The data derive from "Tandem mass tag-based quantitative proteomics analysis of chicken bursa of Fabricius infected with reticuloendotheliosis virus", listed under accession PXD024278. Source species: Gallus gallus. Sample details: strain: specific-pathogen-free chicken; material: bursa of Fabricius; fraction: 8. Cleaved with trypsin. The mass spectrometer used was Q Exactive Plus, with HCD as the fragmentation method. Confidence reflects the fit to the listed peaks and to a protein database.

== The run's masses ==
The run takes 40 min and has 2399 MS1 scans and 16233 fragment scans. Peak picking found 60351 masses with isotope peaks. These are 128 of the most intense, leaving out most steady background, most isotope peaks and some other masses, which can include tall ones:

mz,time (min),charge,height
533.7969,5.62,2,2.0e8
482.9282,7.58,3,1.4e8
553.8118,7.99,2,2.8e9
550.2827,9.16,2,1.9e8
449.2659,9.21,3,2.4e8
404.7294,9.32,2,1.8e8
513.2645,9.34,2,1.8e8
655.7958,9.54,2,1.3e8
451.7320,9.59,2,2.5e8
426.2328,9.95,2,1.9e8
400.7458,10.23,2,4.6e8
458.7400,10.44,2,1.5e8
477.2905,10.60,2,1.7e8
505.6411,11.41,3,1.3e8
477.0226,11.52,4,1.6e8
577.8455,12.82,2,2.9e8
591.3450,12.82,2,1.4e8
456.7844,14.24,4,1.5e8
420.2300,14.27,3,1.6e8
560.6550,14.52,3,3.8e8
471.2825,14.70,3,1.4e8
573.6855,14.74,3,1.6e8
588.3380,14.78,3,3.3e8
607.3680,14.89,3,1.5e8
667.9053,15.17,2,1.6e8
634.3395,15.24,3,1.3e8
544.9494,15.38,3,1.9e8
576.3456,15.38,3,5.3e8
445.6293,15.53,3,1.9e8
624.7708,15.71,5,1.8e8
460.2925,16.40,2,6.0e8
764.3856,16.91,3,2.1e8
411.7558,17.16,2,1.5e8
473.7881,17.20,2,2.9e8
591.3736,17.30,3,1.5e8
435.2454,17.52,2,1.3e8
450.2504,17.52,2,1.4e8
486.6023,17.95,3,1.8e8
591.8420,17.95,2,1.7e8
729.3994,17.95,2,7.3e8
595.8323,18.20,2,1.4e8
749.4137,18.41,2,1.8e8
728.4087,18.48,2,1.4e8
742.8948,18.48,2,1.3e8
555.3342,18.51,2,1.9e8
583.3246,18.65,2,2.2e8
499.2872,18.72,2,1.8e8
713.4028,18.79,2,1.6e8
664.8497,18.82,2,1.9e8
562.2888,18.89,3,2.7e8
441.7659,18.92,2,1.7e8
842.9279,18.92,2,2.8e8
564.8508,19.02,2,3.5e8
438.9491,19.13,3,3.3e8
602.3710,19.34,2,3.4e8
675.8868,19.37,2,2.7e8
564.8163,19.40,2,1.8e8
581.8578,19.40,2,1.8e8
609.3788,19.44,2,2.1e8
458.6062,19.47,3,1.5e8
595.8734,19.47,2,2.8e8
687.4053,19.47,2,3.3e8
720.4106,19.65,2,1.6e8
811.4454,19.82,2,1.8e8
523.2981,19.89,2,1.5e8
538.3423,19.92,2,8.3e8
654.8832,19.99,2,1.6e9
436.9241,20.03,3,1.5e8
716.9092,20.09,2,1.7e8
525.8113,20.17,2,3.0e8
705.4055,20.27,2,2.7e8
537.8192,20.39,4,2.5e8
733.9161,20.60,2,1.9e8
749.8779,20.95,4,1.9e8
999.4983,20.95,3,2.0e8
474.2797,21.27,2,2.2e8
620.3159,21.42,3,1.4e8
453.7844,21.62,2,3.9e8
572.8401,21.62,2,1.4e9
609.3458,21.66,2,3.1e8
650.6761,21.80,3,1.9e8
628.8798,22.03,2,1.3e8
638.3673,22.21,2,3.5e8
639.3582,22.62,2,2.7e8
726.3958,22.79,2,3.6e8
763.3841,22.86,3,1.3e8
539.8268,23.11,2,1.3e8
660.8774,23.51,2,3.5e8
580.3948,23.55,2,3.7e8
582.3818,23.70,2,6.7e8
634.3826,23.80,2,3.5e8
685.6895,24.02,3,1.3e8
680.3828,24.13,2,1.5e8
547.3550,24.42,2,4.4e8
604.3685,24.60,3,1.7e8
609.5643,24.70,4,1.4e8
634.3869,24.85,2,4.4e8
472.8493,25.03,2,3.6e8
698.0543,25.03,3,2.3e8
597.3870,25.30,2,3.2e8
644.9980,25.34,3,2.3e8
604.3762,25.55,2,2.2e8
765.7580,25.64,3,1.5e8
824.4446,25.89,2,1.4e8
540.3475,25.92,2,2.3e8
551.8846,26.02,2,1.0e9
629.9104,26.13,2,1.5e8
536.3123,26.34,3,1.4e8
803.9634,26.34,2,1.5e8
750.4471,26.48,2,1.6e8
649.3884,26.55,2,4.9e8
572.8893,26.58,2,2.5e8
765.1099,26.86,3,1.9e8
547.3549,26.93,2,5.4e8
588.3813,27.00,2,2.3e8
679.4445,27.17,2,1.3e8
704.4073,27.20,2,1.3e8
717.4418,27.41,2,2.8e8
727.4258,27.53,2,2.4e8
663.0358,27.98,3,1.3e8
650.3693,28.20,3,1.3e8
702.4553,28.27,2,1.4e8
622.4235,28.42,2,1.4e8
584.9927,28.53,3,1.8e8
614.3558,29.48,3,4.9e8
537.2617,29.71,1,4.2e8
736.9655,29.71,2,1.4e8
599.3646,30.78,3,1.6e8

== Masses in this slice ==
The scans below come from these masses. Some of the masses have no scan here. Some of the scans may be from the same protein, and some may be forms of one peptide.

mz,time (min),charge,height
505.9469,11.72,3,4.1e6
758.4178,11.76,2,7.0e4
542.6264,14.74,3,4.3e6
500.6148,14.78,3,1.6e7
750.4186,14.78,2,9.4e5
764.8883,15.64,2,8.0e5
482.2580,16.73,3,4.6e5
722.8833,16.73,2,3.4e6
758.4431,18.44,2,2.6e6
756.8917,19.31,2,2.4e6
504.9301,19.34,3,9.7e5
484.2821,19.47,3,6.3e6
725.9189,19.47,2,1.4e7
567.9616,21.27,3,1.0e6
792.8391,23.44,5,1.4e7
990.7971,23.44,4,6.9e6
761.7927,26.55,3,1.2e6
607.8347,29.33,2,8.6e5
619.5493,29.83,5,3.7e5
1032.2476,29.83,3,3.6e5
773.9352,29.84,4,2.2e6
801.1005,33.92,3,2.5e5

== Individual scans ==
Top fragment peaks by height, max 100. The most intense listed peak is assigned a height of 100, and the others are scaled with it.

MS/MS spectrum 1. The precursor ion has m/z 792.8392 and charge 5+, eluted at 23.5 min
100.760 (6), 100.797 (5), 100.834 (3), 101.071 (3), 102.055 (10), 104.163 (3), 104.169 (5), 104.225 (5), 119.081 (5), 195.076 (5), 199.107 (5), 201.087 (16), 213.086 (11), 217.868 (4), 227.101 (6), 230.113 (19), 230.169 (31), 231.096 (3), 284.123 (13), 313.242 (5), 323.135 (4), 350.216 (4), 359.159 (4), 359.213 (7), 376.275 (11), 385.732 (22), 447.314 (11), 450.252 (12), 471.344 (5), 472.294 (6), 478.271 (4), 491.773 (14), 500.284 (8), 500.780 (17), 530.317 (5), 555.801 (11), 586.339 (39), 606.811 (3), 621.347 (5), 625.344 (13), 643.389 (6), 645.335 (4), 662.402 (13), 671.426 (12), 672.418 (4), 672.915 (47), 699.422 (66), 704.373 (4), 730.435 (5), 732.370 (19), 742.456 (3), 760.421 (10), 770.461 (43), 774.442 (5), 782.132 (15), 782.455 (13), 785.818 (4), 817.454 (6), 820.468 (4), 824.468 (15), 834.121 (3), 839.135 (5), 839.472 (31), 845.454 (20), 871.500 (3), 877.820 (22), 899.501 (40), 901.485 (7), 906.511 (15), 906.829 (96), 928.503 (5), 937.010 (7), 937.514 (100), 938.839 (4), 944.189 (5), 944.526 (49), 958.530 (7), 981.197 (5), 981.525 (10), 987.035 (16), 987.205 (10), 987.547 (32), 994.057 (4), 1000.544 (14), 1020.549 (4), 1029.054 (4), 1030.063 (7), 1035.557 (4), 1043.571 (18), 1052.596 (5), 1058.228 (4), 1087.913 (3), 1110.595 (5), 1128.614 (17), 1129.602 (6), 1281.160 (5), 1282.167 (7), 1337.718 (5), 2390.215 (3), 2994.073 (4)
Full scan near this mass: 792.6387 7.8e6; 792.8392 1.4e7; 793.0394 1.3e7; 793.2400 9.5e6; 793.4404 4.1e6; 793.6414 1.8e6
Proposed peptides:
- [+229.1629]-EIGGIAETQISDGDK[+229.1629]IPETSDK[+229.1629]PVESQAK[+229.1629] at M+1 0.99
From: non-specific serine/threonine protein kinase (SLK, E1BQV7)
Peak annotations:
101.07 → imm(Q)
102.06 → imm(E)
199.11 → internal-PE-CO
201.09 → internal-AE
213.09 → internal-ET-H2O
227.10 → internal-PE
230.11 → internal-TQ
230.17 → intact tag
231.10 → internal-ET
359.21 → b1+
376.28 → y1+
447.31 → y2+
472.29 → b2+
586.34 → b4+
625.34 → y13+++
645.34 → internal-DGDK[+229.1629]
662.40 → y4+
671.43 → a5+
672.92 → y8++
699.42 → b5+
730.44 → y9++
770.46 → b6+
782.13 → y15+++
820.47 → y16+++
824.47 → y11++
839.47 → y17+++
877.82 → y18+++
899.50 → b7+
906.83 → y19+++
928.50 → y13-H2O++
937.51 → y13++
944.53 → y20+++
987.04 → b15++
987.21 → y21+++
987.55 → y21+++ 13C
994.06 → y14++
1000.54 → b8+
1043.57 → b16++
1110.60 → b9-H2O+
1128.61 → b9+

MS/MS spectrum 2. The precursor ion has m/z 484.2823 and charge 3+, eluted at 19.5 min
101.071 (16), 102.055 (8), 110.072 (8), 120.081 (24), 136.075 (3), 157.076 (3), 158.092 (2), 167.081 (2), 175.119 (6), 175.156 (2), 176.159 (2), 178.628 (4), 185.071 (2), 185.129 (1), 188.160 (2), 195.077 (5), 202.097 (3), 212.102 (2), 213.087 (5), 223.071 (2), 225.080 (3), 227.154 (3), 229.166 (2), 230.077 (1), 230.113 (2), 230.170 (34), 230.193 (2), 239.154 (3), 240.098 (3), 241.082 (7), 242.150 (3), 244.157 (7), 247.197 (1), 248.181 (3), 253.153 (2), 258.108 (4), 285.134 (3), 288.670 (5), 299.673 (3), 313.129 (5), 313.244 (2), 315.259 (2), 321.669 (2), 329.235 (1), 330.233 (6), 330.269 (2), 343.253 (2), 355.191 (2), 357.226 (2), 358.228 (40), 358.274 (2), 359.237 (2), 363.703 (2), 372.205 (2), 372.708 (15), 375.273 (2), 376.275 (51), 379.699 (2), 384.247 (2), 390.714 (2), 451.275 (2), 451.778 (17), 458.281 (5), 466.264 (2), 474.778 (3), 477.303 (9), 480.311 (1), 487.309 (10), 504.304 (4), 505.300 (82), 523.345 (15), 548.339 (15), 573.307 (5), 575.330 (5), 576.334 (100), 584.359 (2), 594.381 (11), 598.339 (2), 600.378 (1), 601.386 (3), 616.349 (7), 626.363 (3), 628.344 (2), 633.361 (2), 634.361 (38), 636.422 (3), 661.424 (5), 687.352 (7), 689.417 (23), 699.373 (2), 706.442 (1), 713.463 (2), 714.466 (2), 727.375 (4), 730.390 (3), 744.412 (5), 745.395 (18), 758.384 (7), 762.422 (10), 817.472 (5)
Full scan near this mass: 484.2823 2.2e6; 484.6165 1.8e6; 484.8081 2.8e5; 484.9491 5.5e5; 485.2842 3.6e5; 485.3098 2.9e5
Proposed peptides:
- [+229.1629]-QFAIQEEK[+229.1629] 0.99
From: non-specific serine/threonine protein kinase (SLK, E1BQV7)
Peak annotations:
101.07 → imm(Q)
102.06 → imm(E)
120.08 → imm(F)
185.13 → internal-AI
230.11 → internal-QE-CO
230.17 → intact tag
240.10 → internal-QE-H2O
242.15 → internal-IQ
244.16 → y2-H2O++
258.11 → internal-QE
330.23 → a1+
358.23 → b1+
372.71 → y4-H2O++
376.28 → y1+
477.30 → a2+
487.31 → y2-H2O+
505.30 → b2+
548.34 → a3+
576.33 → b3+
616.35 → y3-H2O+
634.36 → y3+
661.42 → a4+
689.42 → b4+
744.41 → y4-H2O+
745.40 → y4-NH3+
762.42 → y4+
817.47 → b5+

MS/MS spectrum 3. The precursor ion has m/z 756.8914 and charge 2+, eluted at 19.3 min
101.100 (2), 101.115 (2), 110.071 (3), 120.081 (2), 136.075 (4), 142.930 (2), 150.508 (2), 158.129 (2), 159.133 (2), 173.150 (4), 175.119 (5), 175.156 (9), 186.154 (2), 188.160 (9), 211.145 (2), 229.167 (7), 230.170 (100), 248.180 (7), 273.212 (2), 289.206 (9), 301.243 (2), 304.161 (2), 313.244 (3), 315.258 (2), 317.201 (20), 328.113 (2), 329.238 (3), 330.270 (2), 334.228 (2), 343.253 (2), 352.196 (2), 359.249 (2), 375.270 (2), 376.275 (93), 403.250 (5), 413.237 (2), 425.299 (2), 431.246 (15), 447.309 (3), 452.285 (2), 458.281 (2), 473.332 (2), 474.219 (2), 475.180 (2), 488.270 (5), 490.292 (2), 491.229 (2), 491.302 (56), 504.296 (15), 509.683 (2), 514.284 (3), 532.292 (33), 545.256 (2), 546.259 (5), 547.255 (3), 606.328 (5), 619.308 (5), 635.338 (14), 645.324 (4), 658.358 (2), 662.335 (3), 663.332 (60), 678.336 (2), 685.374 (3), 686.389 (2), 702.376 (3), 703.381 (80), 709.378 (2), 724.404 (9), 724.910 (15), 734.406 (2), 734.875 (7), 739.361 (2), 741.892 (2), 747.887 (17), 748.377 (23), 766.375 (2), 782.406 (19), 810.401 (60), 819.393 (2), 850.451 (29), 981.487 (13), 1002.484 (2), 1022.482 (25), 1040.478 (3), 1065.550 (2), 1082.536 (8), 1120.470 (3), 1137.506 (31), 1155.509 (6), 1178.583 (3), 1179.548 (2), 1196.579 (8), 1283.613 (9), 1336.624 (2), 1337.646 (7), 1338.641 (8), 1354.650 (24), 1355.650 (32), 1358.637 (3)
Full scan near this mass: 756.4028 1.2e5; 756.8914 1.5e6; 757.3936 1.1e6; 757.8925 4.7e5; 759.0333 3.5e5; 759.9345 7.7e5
Proposed peptides:
- [+229.1629]-SNTMFPDDK[+229.1629] 0.99
From: non-specific serine/threonine protein kinase (SLK, E1BQV7)
Peak annotations:
120.08 → imm(F)
230.17 → intact tag
289.21 → a1+
317.20 → b1+
328.11 → internal-PDD
352.20 → y4++
359.25 → y1-NH3+
376.28 → y1+
403.25 → a2+
413.24 → b2-H2O+
431.25 → b2+
475.18 → internal-FPDD
491.30 → y2+
504.30 → a3+
514.28 → b3-H2O+
532.29 → b3+
606.33 → y3+
635.34 → a4+
645.32 → b4-H2O+
663.33 → b4+
685.37 → y4-H2O+
703.38 → y4+
747.89 → parent-H2O++
748.38 → parent-NH3++
782.41 → a5+
810.40 → b5+
850.45 → y5+
981.49 → y6+
1022.48 → b7+
1082.54 → y7+
1120.47 → b8-NH3+
1137.51 → b8+
1179.55 → y8-NH3+
1196.58 → y8+

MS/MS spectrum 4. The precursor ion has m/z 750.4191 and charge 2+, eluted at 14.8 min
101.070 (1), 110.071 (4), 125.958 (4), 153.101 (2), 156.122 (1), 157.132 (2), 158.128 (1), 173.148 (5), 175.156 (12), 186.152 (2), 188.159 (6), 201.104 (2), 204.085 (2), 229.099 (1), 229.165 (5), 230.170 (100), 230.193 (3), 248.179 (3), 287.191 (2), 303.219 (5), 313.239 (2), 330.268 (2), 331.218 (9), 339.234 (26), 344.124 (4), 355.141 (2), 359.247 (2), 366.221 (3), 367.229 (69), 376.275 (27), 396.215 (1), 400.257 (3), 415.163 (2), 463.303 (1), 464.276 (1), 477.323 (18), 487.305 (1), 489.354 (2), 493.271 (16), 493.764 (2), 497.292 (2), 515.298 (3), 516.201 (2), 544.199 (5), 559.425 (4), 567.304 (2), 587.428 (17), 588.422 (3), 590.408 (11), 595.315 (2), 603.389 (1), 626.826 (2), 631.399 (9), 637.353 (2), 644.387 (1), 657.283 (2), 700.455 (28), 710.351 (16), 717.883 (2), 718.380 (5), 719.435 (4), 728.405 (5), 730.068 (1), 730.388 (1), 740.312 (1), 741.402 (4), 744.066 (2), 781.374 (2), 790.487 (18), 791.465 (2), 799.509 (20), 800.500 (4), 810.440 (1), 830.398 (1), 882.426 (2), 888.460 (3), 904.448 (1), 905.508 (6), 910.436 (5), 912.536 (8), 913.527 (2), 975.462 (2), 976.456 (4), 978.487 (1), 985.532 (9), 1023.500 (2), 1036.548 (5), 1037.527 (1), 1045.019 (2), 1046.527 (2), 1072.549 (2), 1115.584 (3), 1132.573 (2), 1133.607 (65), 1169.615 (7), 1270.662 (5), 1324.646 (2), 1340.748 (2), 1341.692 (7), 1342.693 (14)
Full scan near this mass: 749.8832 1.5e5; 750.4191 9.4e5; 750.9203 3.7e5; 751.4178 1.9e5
Proposed peptides:
- [+229.1629]-HPMDAEITK[+229.1629] 0.99
From: AP-2 complex subunit alpha (RCJMB04_7j8, Q5F3T4)
Peak annotations:
110.07 → imm(H)
201.10 → internal-PM-CO
229.10 → internal-PM
230.17 → intact tag
339.23 → a1+
359.25 → y1-NH3+
367.23 → b1+
376.28 → y1+
415.16 → internal-PMDA
464.28 → b2+
477.32 → y2+
567.30 → y8++
590.41 → y3+
595.32 → b3+
710.35 → b4+
741.40 → parent-H2O++
781.37 → b5+
790.49 → y5+
905.51 → y6+
910.44 → b6+
1023.50 → b7+
1036.55 → y7+
1115.58 → y8-H2O+
1133.61 → y8+

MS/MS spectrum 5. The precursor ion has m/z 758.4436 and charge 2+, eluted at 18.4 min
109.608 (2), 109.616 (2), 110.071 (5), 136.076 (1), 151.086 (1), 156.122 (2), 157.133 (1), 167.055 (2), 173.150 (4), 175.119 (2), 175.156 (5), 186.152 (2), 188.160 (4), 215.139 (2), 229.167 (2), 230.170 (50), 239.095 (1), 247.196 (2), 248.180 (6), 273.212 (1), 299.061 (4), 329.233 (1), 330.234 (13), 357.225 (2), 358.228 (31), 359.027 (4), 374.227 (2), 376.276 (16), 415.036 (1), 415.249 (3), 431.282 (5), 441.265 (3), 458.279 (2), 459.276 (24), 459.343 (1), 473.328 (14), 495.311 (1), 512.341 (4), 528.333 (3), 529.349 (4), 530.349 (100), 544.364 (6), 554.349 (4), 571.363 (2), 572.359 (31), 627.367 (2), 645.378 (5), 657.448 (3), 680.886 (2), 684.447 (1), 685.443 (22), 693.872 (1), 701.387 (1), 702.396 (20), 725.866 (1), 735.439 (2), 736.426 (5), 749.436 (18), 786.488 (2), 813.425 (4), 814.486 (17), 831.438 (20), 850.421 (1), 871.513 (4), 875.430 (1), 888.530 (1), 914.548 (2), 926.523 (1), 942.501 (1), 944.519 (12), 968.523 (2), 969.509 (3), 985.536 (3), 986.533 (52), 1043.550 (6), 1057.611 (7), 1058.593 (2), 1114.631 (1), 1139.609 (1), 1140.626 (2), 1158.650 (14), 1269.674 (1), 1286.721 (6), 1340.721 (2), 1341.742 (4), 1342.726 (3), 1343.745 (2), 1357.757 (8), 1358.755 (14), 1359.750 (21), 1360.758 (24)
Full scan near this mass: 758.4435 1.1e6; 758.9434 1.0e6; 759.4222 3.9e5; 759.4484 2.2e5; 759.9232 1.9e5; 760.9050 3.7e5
Proposed peptides:
- [+229.1629]-QTLIEGDGPK[+229.1629] 0.99
From: Cellular retinoic acid-binding protein 1 (CRABP1, P40220)
Peak annotations:
215.14 → internal-TL
230.17 → intact tag
330.23 → a1+
358.23 → b1+
376.28 → y1+
431.28 → a2+
441.27 → b2-H2O+
459.28 → b2+
473.33 → y2+
512.34 → y3-H2O+
530.35 → y3+
544.36 → a3+
554.35 → b3-H2O+
572.36 → b3+
627.37 → y4-H2O+
645.38 → y4+
657.45 → a4+
685.44 → b4+
702.40 → y5+
749.44 → parent-H2O++
786.49 → a5+
813.43 → y6-H2O+
814.49 → b5+
831.44 → y6+
871.51 → b6+
944.52 → y7+
968.52 → b7-H2O+
969.51 → b7-NH3+
986.53 → b7+
1043.55 → b8+
1057.61 → y8+
1158.65 → y9+

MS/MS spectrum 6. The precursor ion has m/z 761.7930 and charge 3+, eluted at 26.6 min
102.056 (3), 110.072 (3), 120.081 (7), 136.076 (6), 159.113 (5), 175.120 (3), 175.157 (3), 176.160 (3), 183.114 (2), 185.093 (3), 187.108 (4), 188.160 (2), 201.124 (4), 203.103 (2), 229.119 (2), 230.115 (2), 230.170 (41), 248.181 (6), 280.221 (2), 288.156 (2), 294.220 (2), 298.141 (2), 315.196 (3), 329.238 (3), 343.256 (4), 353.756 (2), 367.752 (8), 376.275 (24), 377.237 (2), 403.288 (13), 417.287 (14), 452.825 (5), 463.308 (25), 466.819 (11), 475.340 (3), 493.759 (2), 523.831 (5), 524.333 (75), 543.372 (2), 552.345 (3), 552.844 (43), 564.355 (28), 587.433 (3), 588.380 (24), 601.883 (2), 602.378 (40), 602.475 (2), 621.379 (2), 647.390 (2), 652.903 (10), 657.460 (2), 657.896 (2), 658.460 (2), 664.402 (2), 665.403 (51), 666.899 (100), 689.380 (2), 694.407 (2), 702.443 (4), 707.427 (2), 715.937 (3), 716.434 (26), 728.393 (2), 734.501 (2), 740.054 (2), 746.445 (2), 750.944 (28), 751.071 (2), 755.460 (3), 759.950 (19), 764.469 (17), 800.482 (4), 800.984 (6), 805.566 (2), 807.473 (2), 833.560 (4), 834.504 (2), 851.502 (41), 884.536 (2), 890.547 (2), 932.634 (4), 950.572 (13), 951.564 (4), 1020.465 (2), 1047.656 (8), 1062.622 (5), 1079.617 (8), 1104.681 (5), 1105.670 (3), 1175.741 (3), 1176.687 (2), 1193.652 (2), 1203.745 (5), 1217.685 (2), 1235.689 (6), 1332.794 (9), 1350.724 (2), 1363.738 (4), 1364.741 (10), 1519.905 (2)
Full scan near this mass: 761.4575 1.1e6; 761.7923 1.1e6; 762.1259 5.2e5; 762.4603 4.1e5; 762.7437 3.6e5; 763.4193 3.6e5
Proposed peptides:
- [+229.1629]-K[+229.1629]FVVDGVEVSVTTSK[+229.1629] at M+1 0.99
From: non-specific serine/threonine protein kinase (SLK, E1BQV7)
Peak annotations:
102.06 → imm(E)
120.08 → imm(F)
159.11 → internal-VS-CO
183.11 → internal-VT-H2O
185.09 → internal-TT-H2O
187.11 → internal-VS
201.12 → internal-VT
203.10 → internal-TT
229.12 → internal-VE
230.17 → intact tag
288.16 → internal-SVT
294.22 → b1++
367.75 → b2++
376.28 → y1+
417.29 → b3++
463.31 → y2+
466.82 → b4++
524.33 → b5++
552.84 → b6++
564.36 → y3+
587.43 → b1+
602.38 → b7++
647.39 → y4-H2O+
657.90 → b8-H2O++
665.40 → y4+
666.90 → b8++
707.43 → b9-H2O++
716.43 → b9++
734.50 → b2+
750.94 → b10-H2O++
755.46 → parent-H2O+++
759.95 → b10++
764.47 → y5+
800.48 → b11-H2O++
800.98 → b11-H2O++ 13C
805.57 → a3+
833.56 → b3+
851.50 → y6+
932.63 → b4+
950.57 → y7+
1047.66 → b5+
1079.62 → y8+
1104.68 → b6+
1203.75 → b7+
1217.69 → y10-H2O+
1332.79 → b8+
1350.72 → y11+

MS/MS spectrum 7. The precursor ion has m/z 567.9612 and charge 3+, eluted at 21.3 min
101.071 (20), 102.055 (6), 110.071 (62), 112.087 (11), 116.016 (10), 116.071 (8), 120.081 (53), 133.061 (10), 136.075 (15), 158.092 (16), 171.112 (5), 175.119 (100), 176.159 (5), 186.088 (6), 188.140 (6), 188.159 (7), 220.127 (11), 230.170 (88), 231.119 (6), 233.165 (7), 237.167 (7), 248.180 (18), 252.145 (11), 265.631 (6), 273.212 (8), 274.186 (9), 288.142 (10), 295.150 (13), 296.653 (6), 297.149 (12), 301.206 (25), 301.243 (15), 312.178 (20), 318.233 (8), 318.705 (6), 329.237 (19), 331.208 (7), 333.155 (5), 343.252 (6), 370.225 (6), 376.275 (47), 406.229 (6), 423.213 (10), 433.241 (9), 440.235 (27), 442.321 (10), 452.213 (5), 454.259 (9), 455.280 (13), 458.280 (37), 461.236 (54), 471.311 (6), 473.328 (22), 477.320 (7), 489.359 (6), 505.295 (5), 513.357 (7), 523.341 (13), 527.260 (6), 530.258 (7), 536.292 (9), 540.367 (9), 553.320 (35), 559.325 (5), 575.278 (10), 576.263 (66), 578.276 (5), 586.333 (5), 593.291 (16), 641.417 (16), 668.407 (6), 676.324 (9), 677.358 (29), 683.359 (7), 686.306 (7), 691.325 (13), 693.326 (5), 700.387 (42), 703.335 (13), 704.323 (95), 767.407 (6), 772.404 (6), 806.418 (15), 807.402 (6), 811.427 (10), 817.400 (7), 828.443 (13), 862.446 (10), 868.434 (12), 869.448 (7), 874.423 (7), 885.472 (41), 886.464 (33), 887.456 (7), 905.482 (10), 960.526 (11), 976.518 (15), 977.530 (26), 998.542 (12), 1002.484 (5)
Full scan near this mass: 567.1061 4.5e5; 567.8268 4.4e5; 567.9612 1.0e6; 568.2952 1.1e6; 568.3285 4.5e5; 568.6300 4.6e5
Proposed peptides:
- [+229.1629]-AC[+57.0215]N[+0.9840]QLGQFLQHR 0.95
From: AP-2 complex subunit alpha (RCJMB04_7j8, Q5F3T4)
Peak annotations:
101.07 → imm(Q)
110.07 → imm(H)
112.09 → imm(R-NH3)
120.08 → imm(F)
158.09 → y1-NH3+
171.11 → internal-LG
175.12 → y1+
186.09 → internal-GQ
230.17 → intact tag
273.21 → a1+
295.15 → y2-NH3+
301.21 → b1+
312.18 → y2+
333.16 → internal-GQF
423.21 → y3-NH3+
433.24 → a2+
440.24 → y3+
461.24 → b2+
536.29 → y4-NH3+
553.32 → y4+
576.26 → b3+
676.32 → a4+
683.36 → y5-NH3+
686.31 → b4-H2O+
700.39 → y5+
704.32 → b4+
811.43 → y6-NH3+
817.40 → b5+
828.44 → y6+
868.43 → y7-NH3+
874.42 → b6+
885.47 → y7+
998.54 → y8+
1002.48 → b7+

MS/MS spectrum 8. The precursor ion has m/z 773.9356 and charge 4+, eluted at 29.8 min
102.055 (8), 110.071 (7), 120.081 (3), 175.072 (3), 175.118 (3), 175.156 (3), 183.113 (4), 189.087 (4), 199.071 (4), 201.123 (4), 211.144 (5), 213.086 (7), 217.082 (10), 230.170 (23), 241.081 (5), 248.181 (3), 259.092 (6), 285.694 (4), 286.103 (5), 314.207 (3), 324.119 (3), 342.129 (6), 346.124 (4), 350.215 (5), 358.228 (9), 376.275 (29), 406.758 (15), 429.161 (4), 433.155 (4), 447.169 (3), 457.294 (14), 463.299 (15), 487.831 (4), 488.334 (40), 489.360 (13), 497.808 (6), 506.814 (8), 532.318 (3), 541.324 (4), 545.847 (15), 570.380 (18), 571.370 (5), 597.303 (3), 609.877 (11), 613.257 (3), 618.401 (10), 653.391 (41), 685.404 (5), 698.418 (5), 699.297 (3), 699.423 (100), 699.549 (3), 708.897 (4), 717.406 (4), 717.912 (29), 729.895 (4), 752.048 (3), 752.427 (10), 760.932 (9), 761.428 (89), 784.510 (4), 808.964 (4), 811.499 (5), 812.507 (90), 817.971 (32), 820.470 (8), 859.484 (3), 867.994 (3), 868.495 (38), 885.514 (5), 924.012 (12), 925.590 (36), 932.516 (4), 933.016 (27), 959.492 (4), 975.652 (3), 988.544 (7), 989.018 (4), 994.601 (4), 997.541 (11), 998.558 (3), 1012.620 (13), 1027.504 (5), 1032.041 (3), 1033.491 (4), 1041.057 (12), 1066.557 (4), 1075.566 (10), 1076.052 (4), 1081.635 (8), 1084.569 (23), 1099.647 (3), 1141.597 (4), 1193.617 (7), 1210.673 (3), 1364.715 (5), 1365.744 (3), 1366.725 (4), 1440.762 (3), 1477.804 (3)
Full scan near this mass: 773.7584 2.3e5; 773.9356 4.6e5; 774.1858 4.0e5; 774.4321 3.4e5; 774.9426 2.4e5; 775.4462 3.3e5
Proposed peptides:
- [+229.1629]-QVLEIISSEETLSESQDK[+229.1629]EIK[+229.1629] 0.99
From: non-specific serine/threonine protein kinase (SLK, E1BQV7)
Peak annotations:
102.06 → imm(E)
175.07 → internal-SS
183.11 → internal-IS-H2O
189.09 → internal-SE-CO
199.07 → internal-SE-H2O
201.12 → internal-IS
217.08 → internal-SE
230.17 → intact tag
241.08 → internal-EE-H2O
259.09 → internal-EE
314.21 → internal-IIS
346.12 → internal-SEE
358.23 → b1+
376.28 → y1+
433.16 → internal-SSEE
447.17 → internal-SEET
457.29 → b2+
488.33 → y4++
489.36 → y2+
545.85 → y5++
570.38 → b3+
609.88 → y6++
618.40 → y3+
653.39 → y7++
699.42 → b4+
717.91 → y8++
752.43 → y9-H2O++
761.43 → y9++
784.51 → a5+
808.96 → y10-H2O++
812.51 → b5+
817.97 → y10++
859.48 → y11-H2O++
868.50 → y11++
924.01 → y12-H2O++
925.59 → b6+
933.02 → y12++
975.65 → y4+
989.02 → y13-NH3++
997.54 → y13++
1012.62 → b7+
1032.04 → y14-H2O++
1041.06 → y14++
1075.57 → y15-H2O++
1076.05 → y15-NH3++
1081.64 → b8-H2O+
1084.57 → y15++
1099.65 → b8+

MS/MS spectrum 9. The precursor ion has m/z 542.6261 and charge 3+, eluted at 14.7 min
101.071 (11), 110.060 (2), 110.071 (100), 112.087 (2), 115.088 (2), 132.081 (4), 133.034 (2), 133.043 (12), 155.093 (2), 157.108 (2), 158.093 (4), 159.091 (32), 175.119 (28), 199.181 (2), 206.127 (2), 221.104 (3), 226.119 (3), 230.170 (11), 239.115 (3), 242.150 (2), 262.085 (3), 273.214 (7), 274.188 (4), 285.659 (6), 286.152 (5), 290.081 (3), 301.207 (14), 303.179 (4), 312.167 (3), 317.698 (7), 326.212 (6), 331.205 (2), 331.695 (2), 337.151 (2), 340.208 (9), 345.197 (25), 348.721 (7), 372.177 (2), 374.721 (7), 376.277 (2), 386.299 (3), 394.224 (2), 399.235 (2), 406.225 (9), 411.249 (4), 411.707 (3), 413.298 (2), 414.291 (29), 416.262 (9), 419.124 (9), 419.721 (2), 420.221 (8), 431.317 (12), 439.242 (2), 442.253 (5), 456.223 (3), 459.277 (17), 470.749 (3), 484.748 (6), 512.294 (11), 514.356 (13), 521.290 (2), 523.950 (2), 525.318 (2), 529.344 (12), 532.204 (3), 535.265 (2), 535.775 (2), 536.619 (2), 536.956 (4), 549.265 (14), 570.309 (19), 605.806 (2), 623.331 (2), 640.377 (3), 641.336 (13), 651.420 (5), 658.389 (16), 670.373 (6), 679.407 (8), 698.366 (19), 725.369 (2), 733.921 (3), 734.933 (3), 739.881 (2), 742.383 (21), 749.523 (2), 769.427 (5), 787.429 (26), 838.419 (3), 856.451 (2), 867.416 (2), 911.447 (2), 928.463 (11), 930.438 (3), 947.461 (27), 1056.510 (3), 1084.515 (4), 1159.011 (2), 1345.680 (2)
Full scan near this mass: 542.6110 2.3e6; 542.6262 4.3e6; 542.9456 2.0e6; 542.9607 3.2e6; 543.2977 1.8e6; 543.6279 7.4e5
Proposed peptides:
- [+229.1629]-ALQHC[+57.0215]EELIQR 0.99
From: Wings apart-like protein homolog (WAPL, A0A8V0Y6K3)
Peak annotations:
101.07 → imm(Q)
110.07 → imm(H)
112.09 → imm(R-NH3)
133.04 → imm(C(cam))
157.11 → y1-H2O+
158.09 → y1-NH3+
175.12 → y1+
230.17 → intact tag
242.15 → internal-LQ
262.09 → internal-C[+57.0215]E-CO
273.21 → a1+
286.15 → y2-NH3+
290.08 → internal-C[+57.0215]E
301.21 → b1+
303.18 → y2+
331.21 → b4-H2O++
331.70 → b4-NH3++
340.21 → b4++
372.18 → internal-EEL
386.30 → a2+
399.24 → y3-NH3+
411.71 → b5-NH3++
414.29 → b2+
416.26 → y3+
419.12 → internal-C[+57.0215]EE
420.22 → b5++
484.75 → b6++
514.36 → a3+
525.32 → b3-NH3+
529.34 → y4+
532.20 → internal-C[+57.0215]EEL
536.62 → parent-H2O+++
536.96 → parent-NH3+++
549.27 → b7++
605.81 → b8++
640.38 → y5-H2O+
658.39 → y5+
679.41 → b4+
769.43 → y6-H2O+
787.43 → y6+
930.44 → y7-NH3+
947.46 → y7+
1084.52 → y8+

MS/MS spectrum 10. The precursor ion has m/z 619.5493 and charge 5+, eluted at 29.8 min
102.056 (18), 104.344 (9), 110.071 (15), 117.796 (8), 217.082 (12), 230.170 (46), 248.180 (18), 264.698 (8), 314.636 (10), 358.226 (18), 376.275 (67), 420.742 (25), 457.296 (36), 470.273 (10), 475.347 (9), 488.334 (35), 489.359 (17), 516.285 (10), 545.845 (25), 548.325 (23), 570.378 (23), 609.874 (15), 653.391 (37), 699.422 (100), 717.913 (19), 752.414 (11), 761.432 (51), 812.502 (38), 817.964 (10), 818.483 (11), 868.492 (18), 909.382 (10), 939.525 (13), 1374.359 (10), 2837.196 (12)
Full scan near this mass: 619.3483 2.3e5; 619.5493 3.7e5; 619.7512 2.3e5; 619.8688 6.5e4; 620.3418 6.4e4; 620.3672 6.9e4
Proposed peptides:
- [+229.1629]-QVLEIISSEETLSESQDK[+229.1629]EIK[+229.1629] at M+1 0.99
From: non-specific serine/threonine protein kinase (SLK, E1BQV7)
Peak annotations:
102.06 → imm(E)
217.08 → internal-SE
230.17 → intact tag
358.23 → b1+
376.28 → y1+
457.30 → b2+
488.33 → y4++
489.36 → y2+
545.85 → y5++
570.38 → b3+
609.87 → y6++
653.39 → y7++
699.42 → b4+
717.91 → y8++
761.43 → y9++
812.50 → b5+
817.96 → y10++
868.49 → y11++

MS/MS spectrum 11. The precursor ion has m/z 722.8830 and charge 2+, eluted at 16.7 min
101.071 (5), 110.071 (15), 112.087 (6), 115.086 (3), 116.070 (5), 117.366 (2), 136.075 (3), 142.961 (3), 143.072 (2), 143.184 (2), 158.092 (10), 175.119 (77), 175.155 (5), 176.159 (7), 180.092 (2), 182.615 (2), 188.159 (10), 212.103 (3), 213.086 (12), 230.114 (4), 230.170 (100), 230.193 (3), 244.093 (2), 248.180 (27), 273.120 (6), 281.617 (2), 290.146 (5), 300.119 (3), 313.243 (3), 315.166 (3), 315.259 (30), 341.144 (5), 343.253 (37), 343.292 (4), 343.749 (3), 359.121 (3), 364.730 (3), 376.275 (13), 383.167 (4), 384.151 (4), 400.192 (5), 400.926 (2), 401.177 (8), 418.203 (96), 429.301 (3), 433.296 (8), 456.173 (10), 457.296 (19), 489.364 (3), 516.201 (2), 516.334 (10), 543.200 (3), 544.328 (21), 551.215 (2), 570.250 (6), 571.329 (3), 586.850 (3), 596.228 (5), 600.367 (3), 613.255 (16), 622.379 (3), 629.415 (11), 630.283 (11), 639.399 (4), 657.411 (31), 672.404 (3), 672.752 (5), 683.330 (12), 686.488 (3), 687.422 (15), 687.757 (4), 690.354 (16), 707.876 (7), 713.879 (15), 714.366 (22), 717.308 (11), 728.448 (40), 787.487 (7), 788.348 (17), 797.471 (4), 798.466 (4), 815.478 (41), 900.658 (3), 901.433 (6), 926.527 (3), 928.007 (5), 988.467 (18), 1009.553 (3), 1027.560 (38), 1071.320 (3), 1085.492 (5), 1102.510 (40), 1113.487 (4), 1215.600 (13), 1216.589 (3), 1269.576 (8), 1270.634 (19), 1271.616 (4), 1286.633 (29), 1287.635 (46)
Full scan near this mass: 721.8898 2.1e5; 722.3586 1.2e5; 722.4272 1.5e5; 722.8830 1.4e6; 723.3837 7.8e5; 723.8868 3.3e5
Proposed peptides:
- [+229.1629]-INSLASPDQDR 0.99
From: non-specific serine/threonine protein kinase (SLK, E1BQV7)
Peak annotations:
101.07 → imm(Q)
112.09 → imm(R-NH3)
158.09 → y1-NH3+
175.12 → y1+
213.09 → internal-PD
230.17 → intact tag
244.09 → internal-DQ
273.12 → y2-NH3+
290.15 → y2+
300.12 → internal-SPD
315.17 → internal-NSL
315.26 → a1+
341.14 → internal-PDQ
343.25 → b1+
359.12 → internal-DQD
400.19 → y3-H2O+
401.18 → y3-NH3+
418.20 → y3+
429.30 → a2+
456.17 → internal-PDQD
457.30 → b2+
516.20 → y4-NH3+
516.33 → a3+
544.33 → b3+
613.26 → y5-NH3+
629.42 → a4+
630.28 → y5+
639.40 → b4-H2O+
657.41 → b4+
713.88 → parent-H2O++
714.37 → parent-NH3++
717.31 → y6+
728.45 → b5+
787.49 → a6+
788.35 → y7+
797.47 → b6-H2O+
815.48 → b6+
901.43 → y8+
988.47 → y9+
1009.55 → b8-H2O+
1027.56 → b8+
1085.49 → y10-NH3+
1102.51 → y10+
1270.63 → b10+

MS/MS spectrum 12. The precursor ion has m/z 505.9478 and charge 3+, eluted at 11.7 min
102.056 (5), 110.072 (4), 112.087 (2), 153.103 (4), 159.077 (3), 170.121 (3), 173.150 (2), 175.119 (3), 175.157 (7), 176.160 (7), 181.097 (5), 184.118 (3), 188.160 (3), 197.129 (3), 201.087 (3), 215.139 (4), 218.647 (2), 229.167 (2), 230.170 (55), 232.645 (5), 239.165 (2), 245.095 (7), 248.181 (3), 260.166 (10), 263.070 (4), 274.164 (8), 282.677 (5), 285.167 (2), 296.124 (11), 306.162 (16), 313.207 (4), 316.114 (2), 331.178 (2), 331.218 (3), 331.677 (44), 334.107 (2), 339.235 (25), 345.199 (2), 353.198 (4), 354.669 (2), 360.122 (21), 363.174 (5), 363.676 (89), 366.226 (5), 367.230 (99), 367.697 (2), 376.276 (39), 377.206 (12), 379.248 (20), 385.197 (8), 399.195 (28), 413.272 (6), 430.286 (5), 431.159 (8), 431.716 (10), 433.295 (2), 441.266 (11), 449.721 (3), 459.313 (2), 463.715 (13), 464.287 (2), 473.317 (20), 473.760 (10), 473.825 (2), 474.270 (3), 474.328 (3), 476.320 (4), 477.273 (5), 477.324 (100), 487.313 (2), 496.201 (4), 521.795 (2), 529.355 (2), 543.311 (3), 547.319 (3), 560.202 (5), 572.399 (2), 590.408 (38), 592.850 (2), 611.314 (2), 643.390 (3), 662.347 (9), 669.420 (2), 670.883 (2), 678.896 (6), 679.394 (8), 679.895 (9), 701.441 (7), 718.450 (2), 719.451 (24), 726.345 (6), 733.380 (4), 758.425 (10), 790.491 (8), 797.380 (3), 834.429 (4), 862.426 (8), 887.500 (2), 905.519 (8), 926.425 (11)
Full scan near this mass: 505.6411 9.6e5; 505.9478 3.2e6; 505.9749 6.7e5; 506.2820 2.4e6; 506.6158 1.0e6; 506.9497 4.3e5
Compared with scan 4, this peptide measures about 16.00 Da heavier. Recurring here: that scan's b1+, b2+, y1+, y2+, y3+, y5+ and y6+. Shifted by that mass: scan 4's b3+ to 611.31, b4+ to 726.35, b5+ to 797.38, b6+ to 926.43.
Proposed peptides:
- [+229.1629]-HPM[+15.9949]DAEITK[+229.1629] 0.99
From: AP-2 complex subunit alpha (RCJMB04_7j8, Q5F3T4)
Peak annotations:
102.06 → imm(E)
110.07 → imm(H)
184.12 → b1++
197.13 → internal-IT-H2O
201.09 → internal-AE
215.14 → internal-IT
230.17 → intact tag
232.65 → b2++
239.17 → y2++
245.10 → internal-PM[+15.9949]
263.07 → internal-M[+15.9949]D
306.16 → b3++
316.11 → internal-DAE
334.11 → internal-M[+15.9949]DA
339.24 → a1+
354.67 → b4-H2O++
360.12 → internal-PM[+15.9949]D
363.68 → b4++
367.23 → b1+
376.28 → y1+
399.20 → b5++
431.16 → internal-PM[+15.9949]DA
459.31 → y2-H2O+
463.72 → b6++
464.29 → b2+
477.32 → y2+
547.32 → b3-CH4SO+
560.20 → internal-PM[+15.9949]DAE
572.40 → y3-H2O+
590.41 → y3+
611.31 → b3+
662.35 → b4-CH4SO+
701.44 → y4-H2O+
719.45 → y4+
726.35 → b4+
733.38 → b5-CH4SO+
790.49 → y5+
797.38 → b5+
862.43 → b6-CH4SO+
887.50 → y6-H2O+
905.52 → y6+
926.43 → b6+

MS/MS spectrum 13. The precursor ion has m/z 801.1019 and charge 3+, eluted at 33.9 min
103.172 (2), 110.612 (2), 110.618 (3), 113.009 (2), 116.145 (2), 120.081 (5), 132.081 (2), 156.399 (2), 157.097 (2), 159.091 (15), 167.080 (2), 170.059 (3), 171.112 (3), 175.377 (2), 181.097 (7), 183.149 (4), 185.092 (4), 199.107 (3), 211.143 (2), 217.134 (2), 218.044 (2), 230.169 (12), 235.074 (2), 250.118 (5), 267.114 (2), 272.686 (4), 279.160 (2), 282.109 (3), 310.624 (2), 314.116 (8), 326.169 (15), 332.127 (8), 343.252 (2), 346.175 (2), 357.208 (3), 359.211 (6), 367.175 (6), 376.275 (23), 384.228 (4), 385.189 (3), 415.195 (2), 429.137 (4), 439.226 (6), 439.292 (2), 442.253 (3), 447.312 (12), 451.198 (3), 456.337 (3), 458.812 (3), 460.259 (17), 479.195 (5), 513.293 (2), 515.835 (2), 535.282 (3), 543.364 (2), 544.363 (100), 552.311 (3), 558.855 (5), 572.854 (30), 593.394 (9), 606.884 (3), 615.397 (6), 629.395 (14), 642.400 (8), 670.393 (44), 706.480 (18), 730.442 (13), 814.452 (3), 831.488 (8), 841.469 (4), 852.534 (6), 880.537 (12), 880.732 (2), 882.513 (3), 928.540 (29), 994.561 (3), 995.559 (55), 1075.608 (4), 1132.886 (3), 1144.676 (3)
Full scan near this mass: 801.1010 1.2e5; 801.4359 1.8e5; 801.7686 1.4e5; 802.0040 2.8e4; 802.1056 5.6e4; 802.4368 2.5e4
Proposed peptides:
- [+229.1629]-ETPLPIDPSM[+15.9949]FPTWPAK[+229.1629] 0.99
From: cyclin-dependent kinase (CDC2L1, A0A8V0ZD40)
Peak annotations:
120.08 → imm(F)
157.10 → internal-PS-CO
159.09 → imm(W)
167.08 → internal-PS-H2O
171.11 → internal-TP-CO
181.10 → internal-TP-H2O
183.15 → internal-PL-CO
185.09 → internal-PS
199.11 → internal-TP
211.14 → internal-PL
230.17 → intact tag
235.07 → internal-SM[+15.9949]
272.69 → y3++
314.12 → internal-PSM[+15.9949]-H2O
326.17 → internal-PID
332.13 → internal-PSM[+15.9949]
346.18 → internal-FPT
357.21 → y4-NH3++
359.21 → b1+
376.28 → y1+
442.25 → b2-H2O+
447.31 → y2+
460.26 → b2+
479.20 → internal-PSM[+15.9949]F
544.36 → y3+
642.40 → a4+
670.39 → b4+
730.44 → y4+
831.49 → y5+
852.53 → a6+
880.54 → b6+
928.54 → y6+
995.56 → b7+
1075.61 → y7+

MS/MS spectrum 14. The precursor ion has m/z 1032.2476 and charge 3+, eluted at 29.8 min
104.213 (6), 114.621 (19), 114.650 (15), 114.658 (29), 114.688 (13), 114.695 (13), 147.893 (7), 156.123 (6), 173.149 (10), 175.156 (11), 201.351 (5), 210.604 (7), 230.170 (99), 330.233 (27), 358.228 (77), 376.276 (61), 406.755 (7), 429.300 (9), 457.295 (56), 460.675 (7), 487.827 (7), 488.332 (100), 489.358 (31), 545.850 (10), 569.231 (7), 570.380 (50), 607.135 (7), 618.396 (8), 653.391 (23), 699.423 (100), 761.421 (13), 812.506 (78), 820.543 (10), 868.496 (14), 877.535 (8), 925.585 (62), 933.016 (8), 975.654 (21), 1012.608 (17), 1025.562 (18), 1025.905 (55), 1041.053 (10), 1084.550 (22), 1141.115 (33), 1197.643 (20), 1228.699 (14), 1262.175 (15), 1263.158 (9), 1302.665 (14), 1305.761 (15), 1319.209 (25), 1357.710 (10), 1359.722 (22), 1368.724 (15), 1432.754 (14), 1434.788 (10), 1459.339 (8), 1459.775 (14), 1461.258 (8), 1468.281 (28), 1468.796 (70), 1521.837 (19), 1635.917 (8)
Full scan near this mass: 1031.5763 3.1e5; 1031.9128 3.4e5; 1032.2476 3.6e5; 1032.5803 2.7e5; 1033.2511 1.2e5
Proposed peptides:
- [+229.1629]-QVLEIISSEETLSESQDK[+229.1629]EIK[+229.1629] at M+2 0.99
From: non-specific serine/threonine protein kinase (SLK, E1BQV7)
Peak annotations:
230.17 → intact tag
330.23 → a1+
358.23 → b1+
376.28 → y1+
429.30 → a2+
457.30 → b2+
488.33 → y4++
489.36 → y2+
545.85 → y5++
570.38 → b3+
618.40 → y3+
653.39 → y7++
699.42 → b4+
761.42 → y9++
812.51 → b5+
868.50 → y11++
925.59 → b6+
933.02 → y12++
975.65 → y4+
1012.61 → b7+
1025.56 → parent-H2O+++
1025.91 → parent-NH3+++
1041.05 → y14++
1084.55 → y15++
1141.12 → y16++
1197.64 → y17++
1228.70 → b9+
1262.18 → y18++
1302.67 → b19++
1305.76 → y7+
1359.72 → y20-NH3++
1521.84 → y9+

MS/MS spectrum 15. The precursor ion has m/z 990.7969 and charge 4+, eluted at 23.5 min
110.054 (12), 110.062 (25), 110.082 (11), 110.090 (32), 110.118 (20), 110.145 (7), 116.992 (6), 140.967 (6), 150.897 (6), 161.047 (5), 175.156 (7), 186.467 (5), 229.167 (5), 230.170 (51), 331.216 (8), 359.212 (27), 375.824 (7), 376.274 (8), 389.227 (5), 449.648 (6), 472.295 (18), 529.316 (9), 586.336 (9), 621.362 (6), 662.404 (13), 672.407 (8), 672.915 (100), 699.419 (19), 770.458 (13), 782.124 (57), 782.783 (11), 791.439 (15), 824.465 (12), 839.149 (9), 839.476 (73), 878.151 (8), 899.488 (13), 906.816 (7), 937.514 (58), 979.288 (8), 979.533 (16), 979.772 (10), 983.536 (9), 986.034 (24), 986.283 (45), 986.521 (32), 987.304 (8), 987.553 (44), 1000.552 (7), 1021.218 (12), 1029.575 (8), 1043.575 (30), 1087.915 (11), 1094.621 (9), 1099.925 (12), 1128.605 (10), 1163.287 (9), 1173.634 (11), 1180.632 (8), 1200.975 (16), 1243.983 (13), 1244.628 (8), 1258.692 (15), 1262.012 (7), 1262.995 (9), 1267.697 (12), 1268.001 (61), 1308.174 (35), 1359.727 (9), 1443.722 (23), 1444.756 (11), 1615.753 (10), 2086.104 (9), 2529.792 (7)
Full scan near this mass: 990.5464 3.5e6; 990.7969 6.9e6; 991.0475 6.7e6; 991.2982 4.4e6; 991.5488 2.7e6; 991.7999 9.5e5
Proposed peptides:
- [+229.1629]-EIGGIAETQISDGDK[+229.1629]IPETSDK[+229.1629]PVESQAK[+229.1629] at M+1 0.99
From: non-specific serine/threonine protein kinase (SLK, E1BQV7)
Peak annotations:
230.17 → intact tag
331.22 → a1+
359.21 → b1+
376.27 → y1+
472.30 → b2+
529.32 → b3+
586.34 → b4+
662.40 → y4+
672.92 → y8++
699.42 → b5+
770.46 → b6+
782.12 → y15+++
791.44 → y5+
824.47 → y11++
839.48 → y17+++
899.49 → b7+
906.82 → y19+++
937.51 → y13++
986.03 → parent-H2O++++
986.28 → parent-NH3++++
987.55 → y7+
1000.55 → b8+
1043.58 → b16++
1099.93 → b25+++
1128.61 → b9+
1163.29 → y27+++
1200.98 → y28+++
1258.69 → y17++
1308.17 → b21++
1359.73 → y19++
2086.10 → b16+

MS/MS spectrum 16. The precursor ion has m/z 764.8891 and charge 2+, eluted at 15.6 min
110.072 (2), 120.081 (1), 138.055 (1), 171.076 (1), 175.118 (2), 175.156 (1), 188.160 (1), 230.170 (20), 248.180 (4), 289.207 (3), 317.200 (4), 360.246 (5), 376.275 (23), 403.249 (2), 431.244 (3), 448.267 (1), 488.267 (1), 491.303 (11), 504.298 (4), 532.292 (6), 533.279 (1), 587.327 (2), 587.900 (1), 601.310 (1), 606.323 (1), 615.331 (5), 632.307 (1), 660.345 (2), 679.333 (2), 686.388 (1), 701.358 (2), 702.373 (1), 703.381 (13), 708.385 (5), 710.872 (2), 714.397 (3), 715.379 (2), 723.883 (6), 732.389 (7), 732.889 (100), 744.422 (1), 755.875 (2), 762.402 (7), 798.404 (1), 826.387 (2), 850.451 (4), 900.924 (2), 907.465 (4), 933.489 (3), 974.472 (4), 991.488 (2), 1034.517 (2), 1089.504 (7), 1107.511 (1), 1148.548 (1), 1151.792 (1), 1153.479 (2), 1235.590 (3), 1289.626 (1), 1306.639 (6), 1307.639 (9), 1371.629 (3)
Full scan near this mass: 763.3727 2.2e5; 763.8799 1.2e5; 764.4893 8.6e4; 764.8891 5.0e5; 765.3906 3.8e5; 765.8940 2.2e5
Against scan 3, this peptide measures about 16.00 Da heavier. Shared peaks include scan 3's b1+, b2+, b3+, y1+, y2+, y3+, y4+ and y5+. Shifted by that mass: scan 3's b4+ to 679.33, b5+ to 826.39.
Proposed peptides:
- [+229.1629]-SNTM[+15.9949]FPDDK[+229.1629] 0.99
From: non-specific serine/threonine protein kinase (SLK, E1BQV7)
Peak annotations:
120.08 → imm(F)
230.17 → intact tag
289.21 → a1+
317.20 → b1+
376.28 → y1+
403.25 → a2+
431.24 → b2+
491.30 → y2+
504.30 → a3+
532.29 → b3+
606.32 → y3+
615.33 → b4-CH4SO+
679.33 → b4+
703.38 → y4+
732.89 → parent-CH4SO++
755.88 → parent-H2O++
762.40 → b5-CH4SO+
798.40 → a5+
826.39 → b5+
850.45 → y5+
933.49 → y6-CH4SO+
974.47 → b7-CH4SO+
1089.50 → b8-CH4SO+

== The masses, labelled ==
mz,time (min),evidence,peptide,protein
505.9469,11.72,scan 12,[+229.1629]-HPM[+15.9949]DAEITK[+229.1629],AP-2 complex subunit alpha (Q5F3T4)
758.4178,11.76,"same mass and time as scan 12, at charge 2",[+229.1629]-HPM[+15.9949]DAEITK[+229.1629],AP-2 complex subunit alpha (Q5F3T4)
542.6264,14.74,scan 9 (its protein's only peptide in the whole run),[+229.1629]-ALQHC[+57.0215]EELIQR,WAPL (rests on one peptide)
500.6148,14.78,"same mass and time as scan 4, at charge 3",[+229.1629]-HPMDAEITK[+229.1629],AP-2 complex subunit alpha (Q5F3T4)
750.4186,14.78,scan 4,[+229.1629]-HPMDAEITK[+229.1629],AP-2 complex subunit alpha (Q5F3T4)
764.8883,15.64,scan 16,[+229.1629]-SNTM[+15.9949]FPDDK[+229.1629],SLK
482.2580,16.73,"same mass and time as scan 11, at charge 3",[+229.1629]-INSLASPDQDR,SLK
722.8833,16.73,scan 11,[+229.1629]-INSLASPDQDR,SLK
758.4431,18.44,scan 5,[+229.1629]-QTLIEGDGPK[+229.1629],CRABP1
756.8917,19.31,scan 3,[+229.1629]-SNTMFPDDK[+229.1629],SLK
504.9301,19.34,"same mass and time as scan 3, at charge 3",[+229.1629]-SNTMFPDDK[+229.1629],SLK
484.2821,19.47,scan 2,[+229.1629]-QFAIQEEK[+229.1629],SLK
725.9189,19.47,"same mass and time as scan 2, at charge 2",[+229.1629]-QFAIQEEK[+229.1629],SLK
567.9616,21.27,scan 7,[+229.1629]-AC[+57.0215]N[+0.9840]QLGQFLQHR,AP-2 complex subunit alpha (Q5F3T4)
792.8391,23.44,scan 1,[+229.1629]-EIGGIAETQISDGDK[+229.1629]IPETSDK[+229.1629]PVESQAK[+229.1629] at M+1,SLK
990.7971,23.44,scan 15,[+229.1629]-EIGGIAETQISDGDK[+229.1629]IPETSDK[+229.1629]PVESQAK[+229.1629] at M+1,SLK
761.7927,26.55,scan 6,[+229.1629]-K[+229.1629]FVVDGVEVSVTTSK[+229.1629] at M+1,SLK
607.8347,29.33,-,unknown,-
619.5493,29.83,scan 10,[+229.1629]-QVLEIISSEETLSESQDK[+229.1629]EIK[+229.1629] at M+1,SLK
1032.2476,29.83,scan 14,[+229.1629]-QVLEIISSEETLSESQDK[+229.1629]EIK[+229.1629] at M+2,SLK
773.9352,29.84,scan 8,[+229.1629]-QVLEIISSEETLSESQDK[+229.1629]EIK[+229.1629],SLK
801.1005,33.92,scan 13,[+229.1629]-ETPLPIDPSM[+15.9949]FPTWPAK[+229.1629],CDC2L1

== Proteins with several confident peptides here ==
- Scans 1, 2, 3, 6, 8, 10, 11, 14, 15 and 16: 6 peptides of non-specific serine/threonine protein kinase (SLK, E1BQV7). These scans cover residues 376-384, 576-625, 819-833, 1114-1124 and 1129-1136 of its 1257 residues.
- Scans 4, 7 and 12: 2 peptides of AP-2 complex subunit alpha (RCJMB04_7j8, Q5F3T4). These scans cover residues 329-340 and 858-866 of its 938 residues.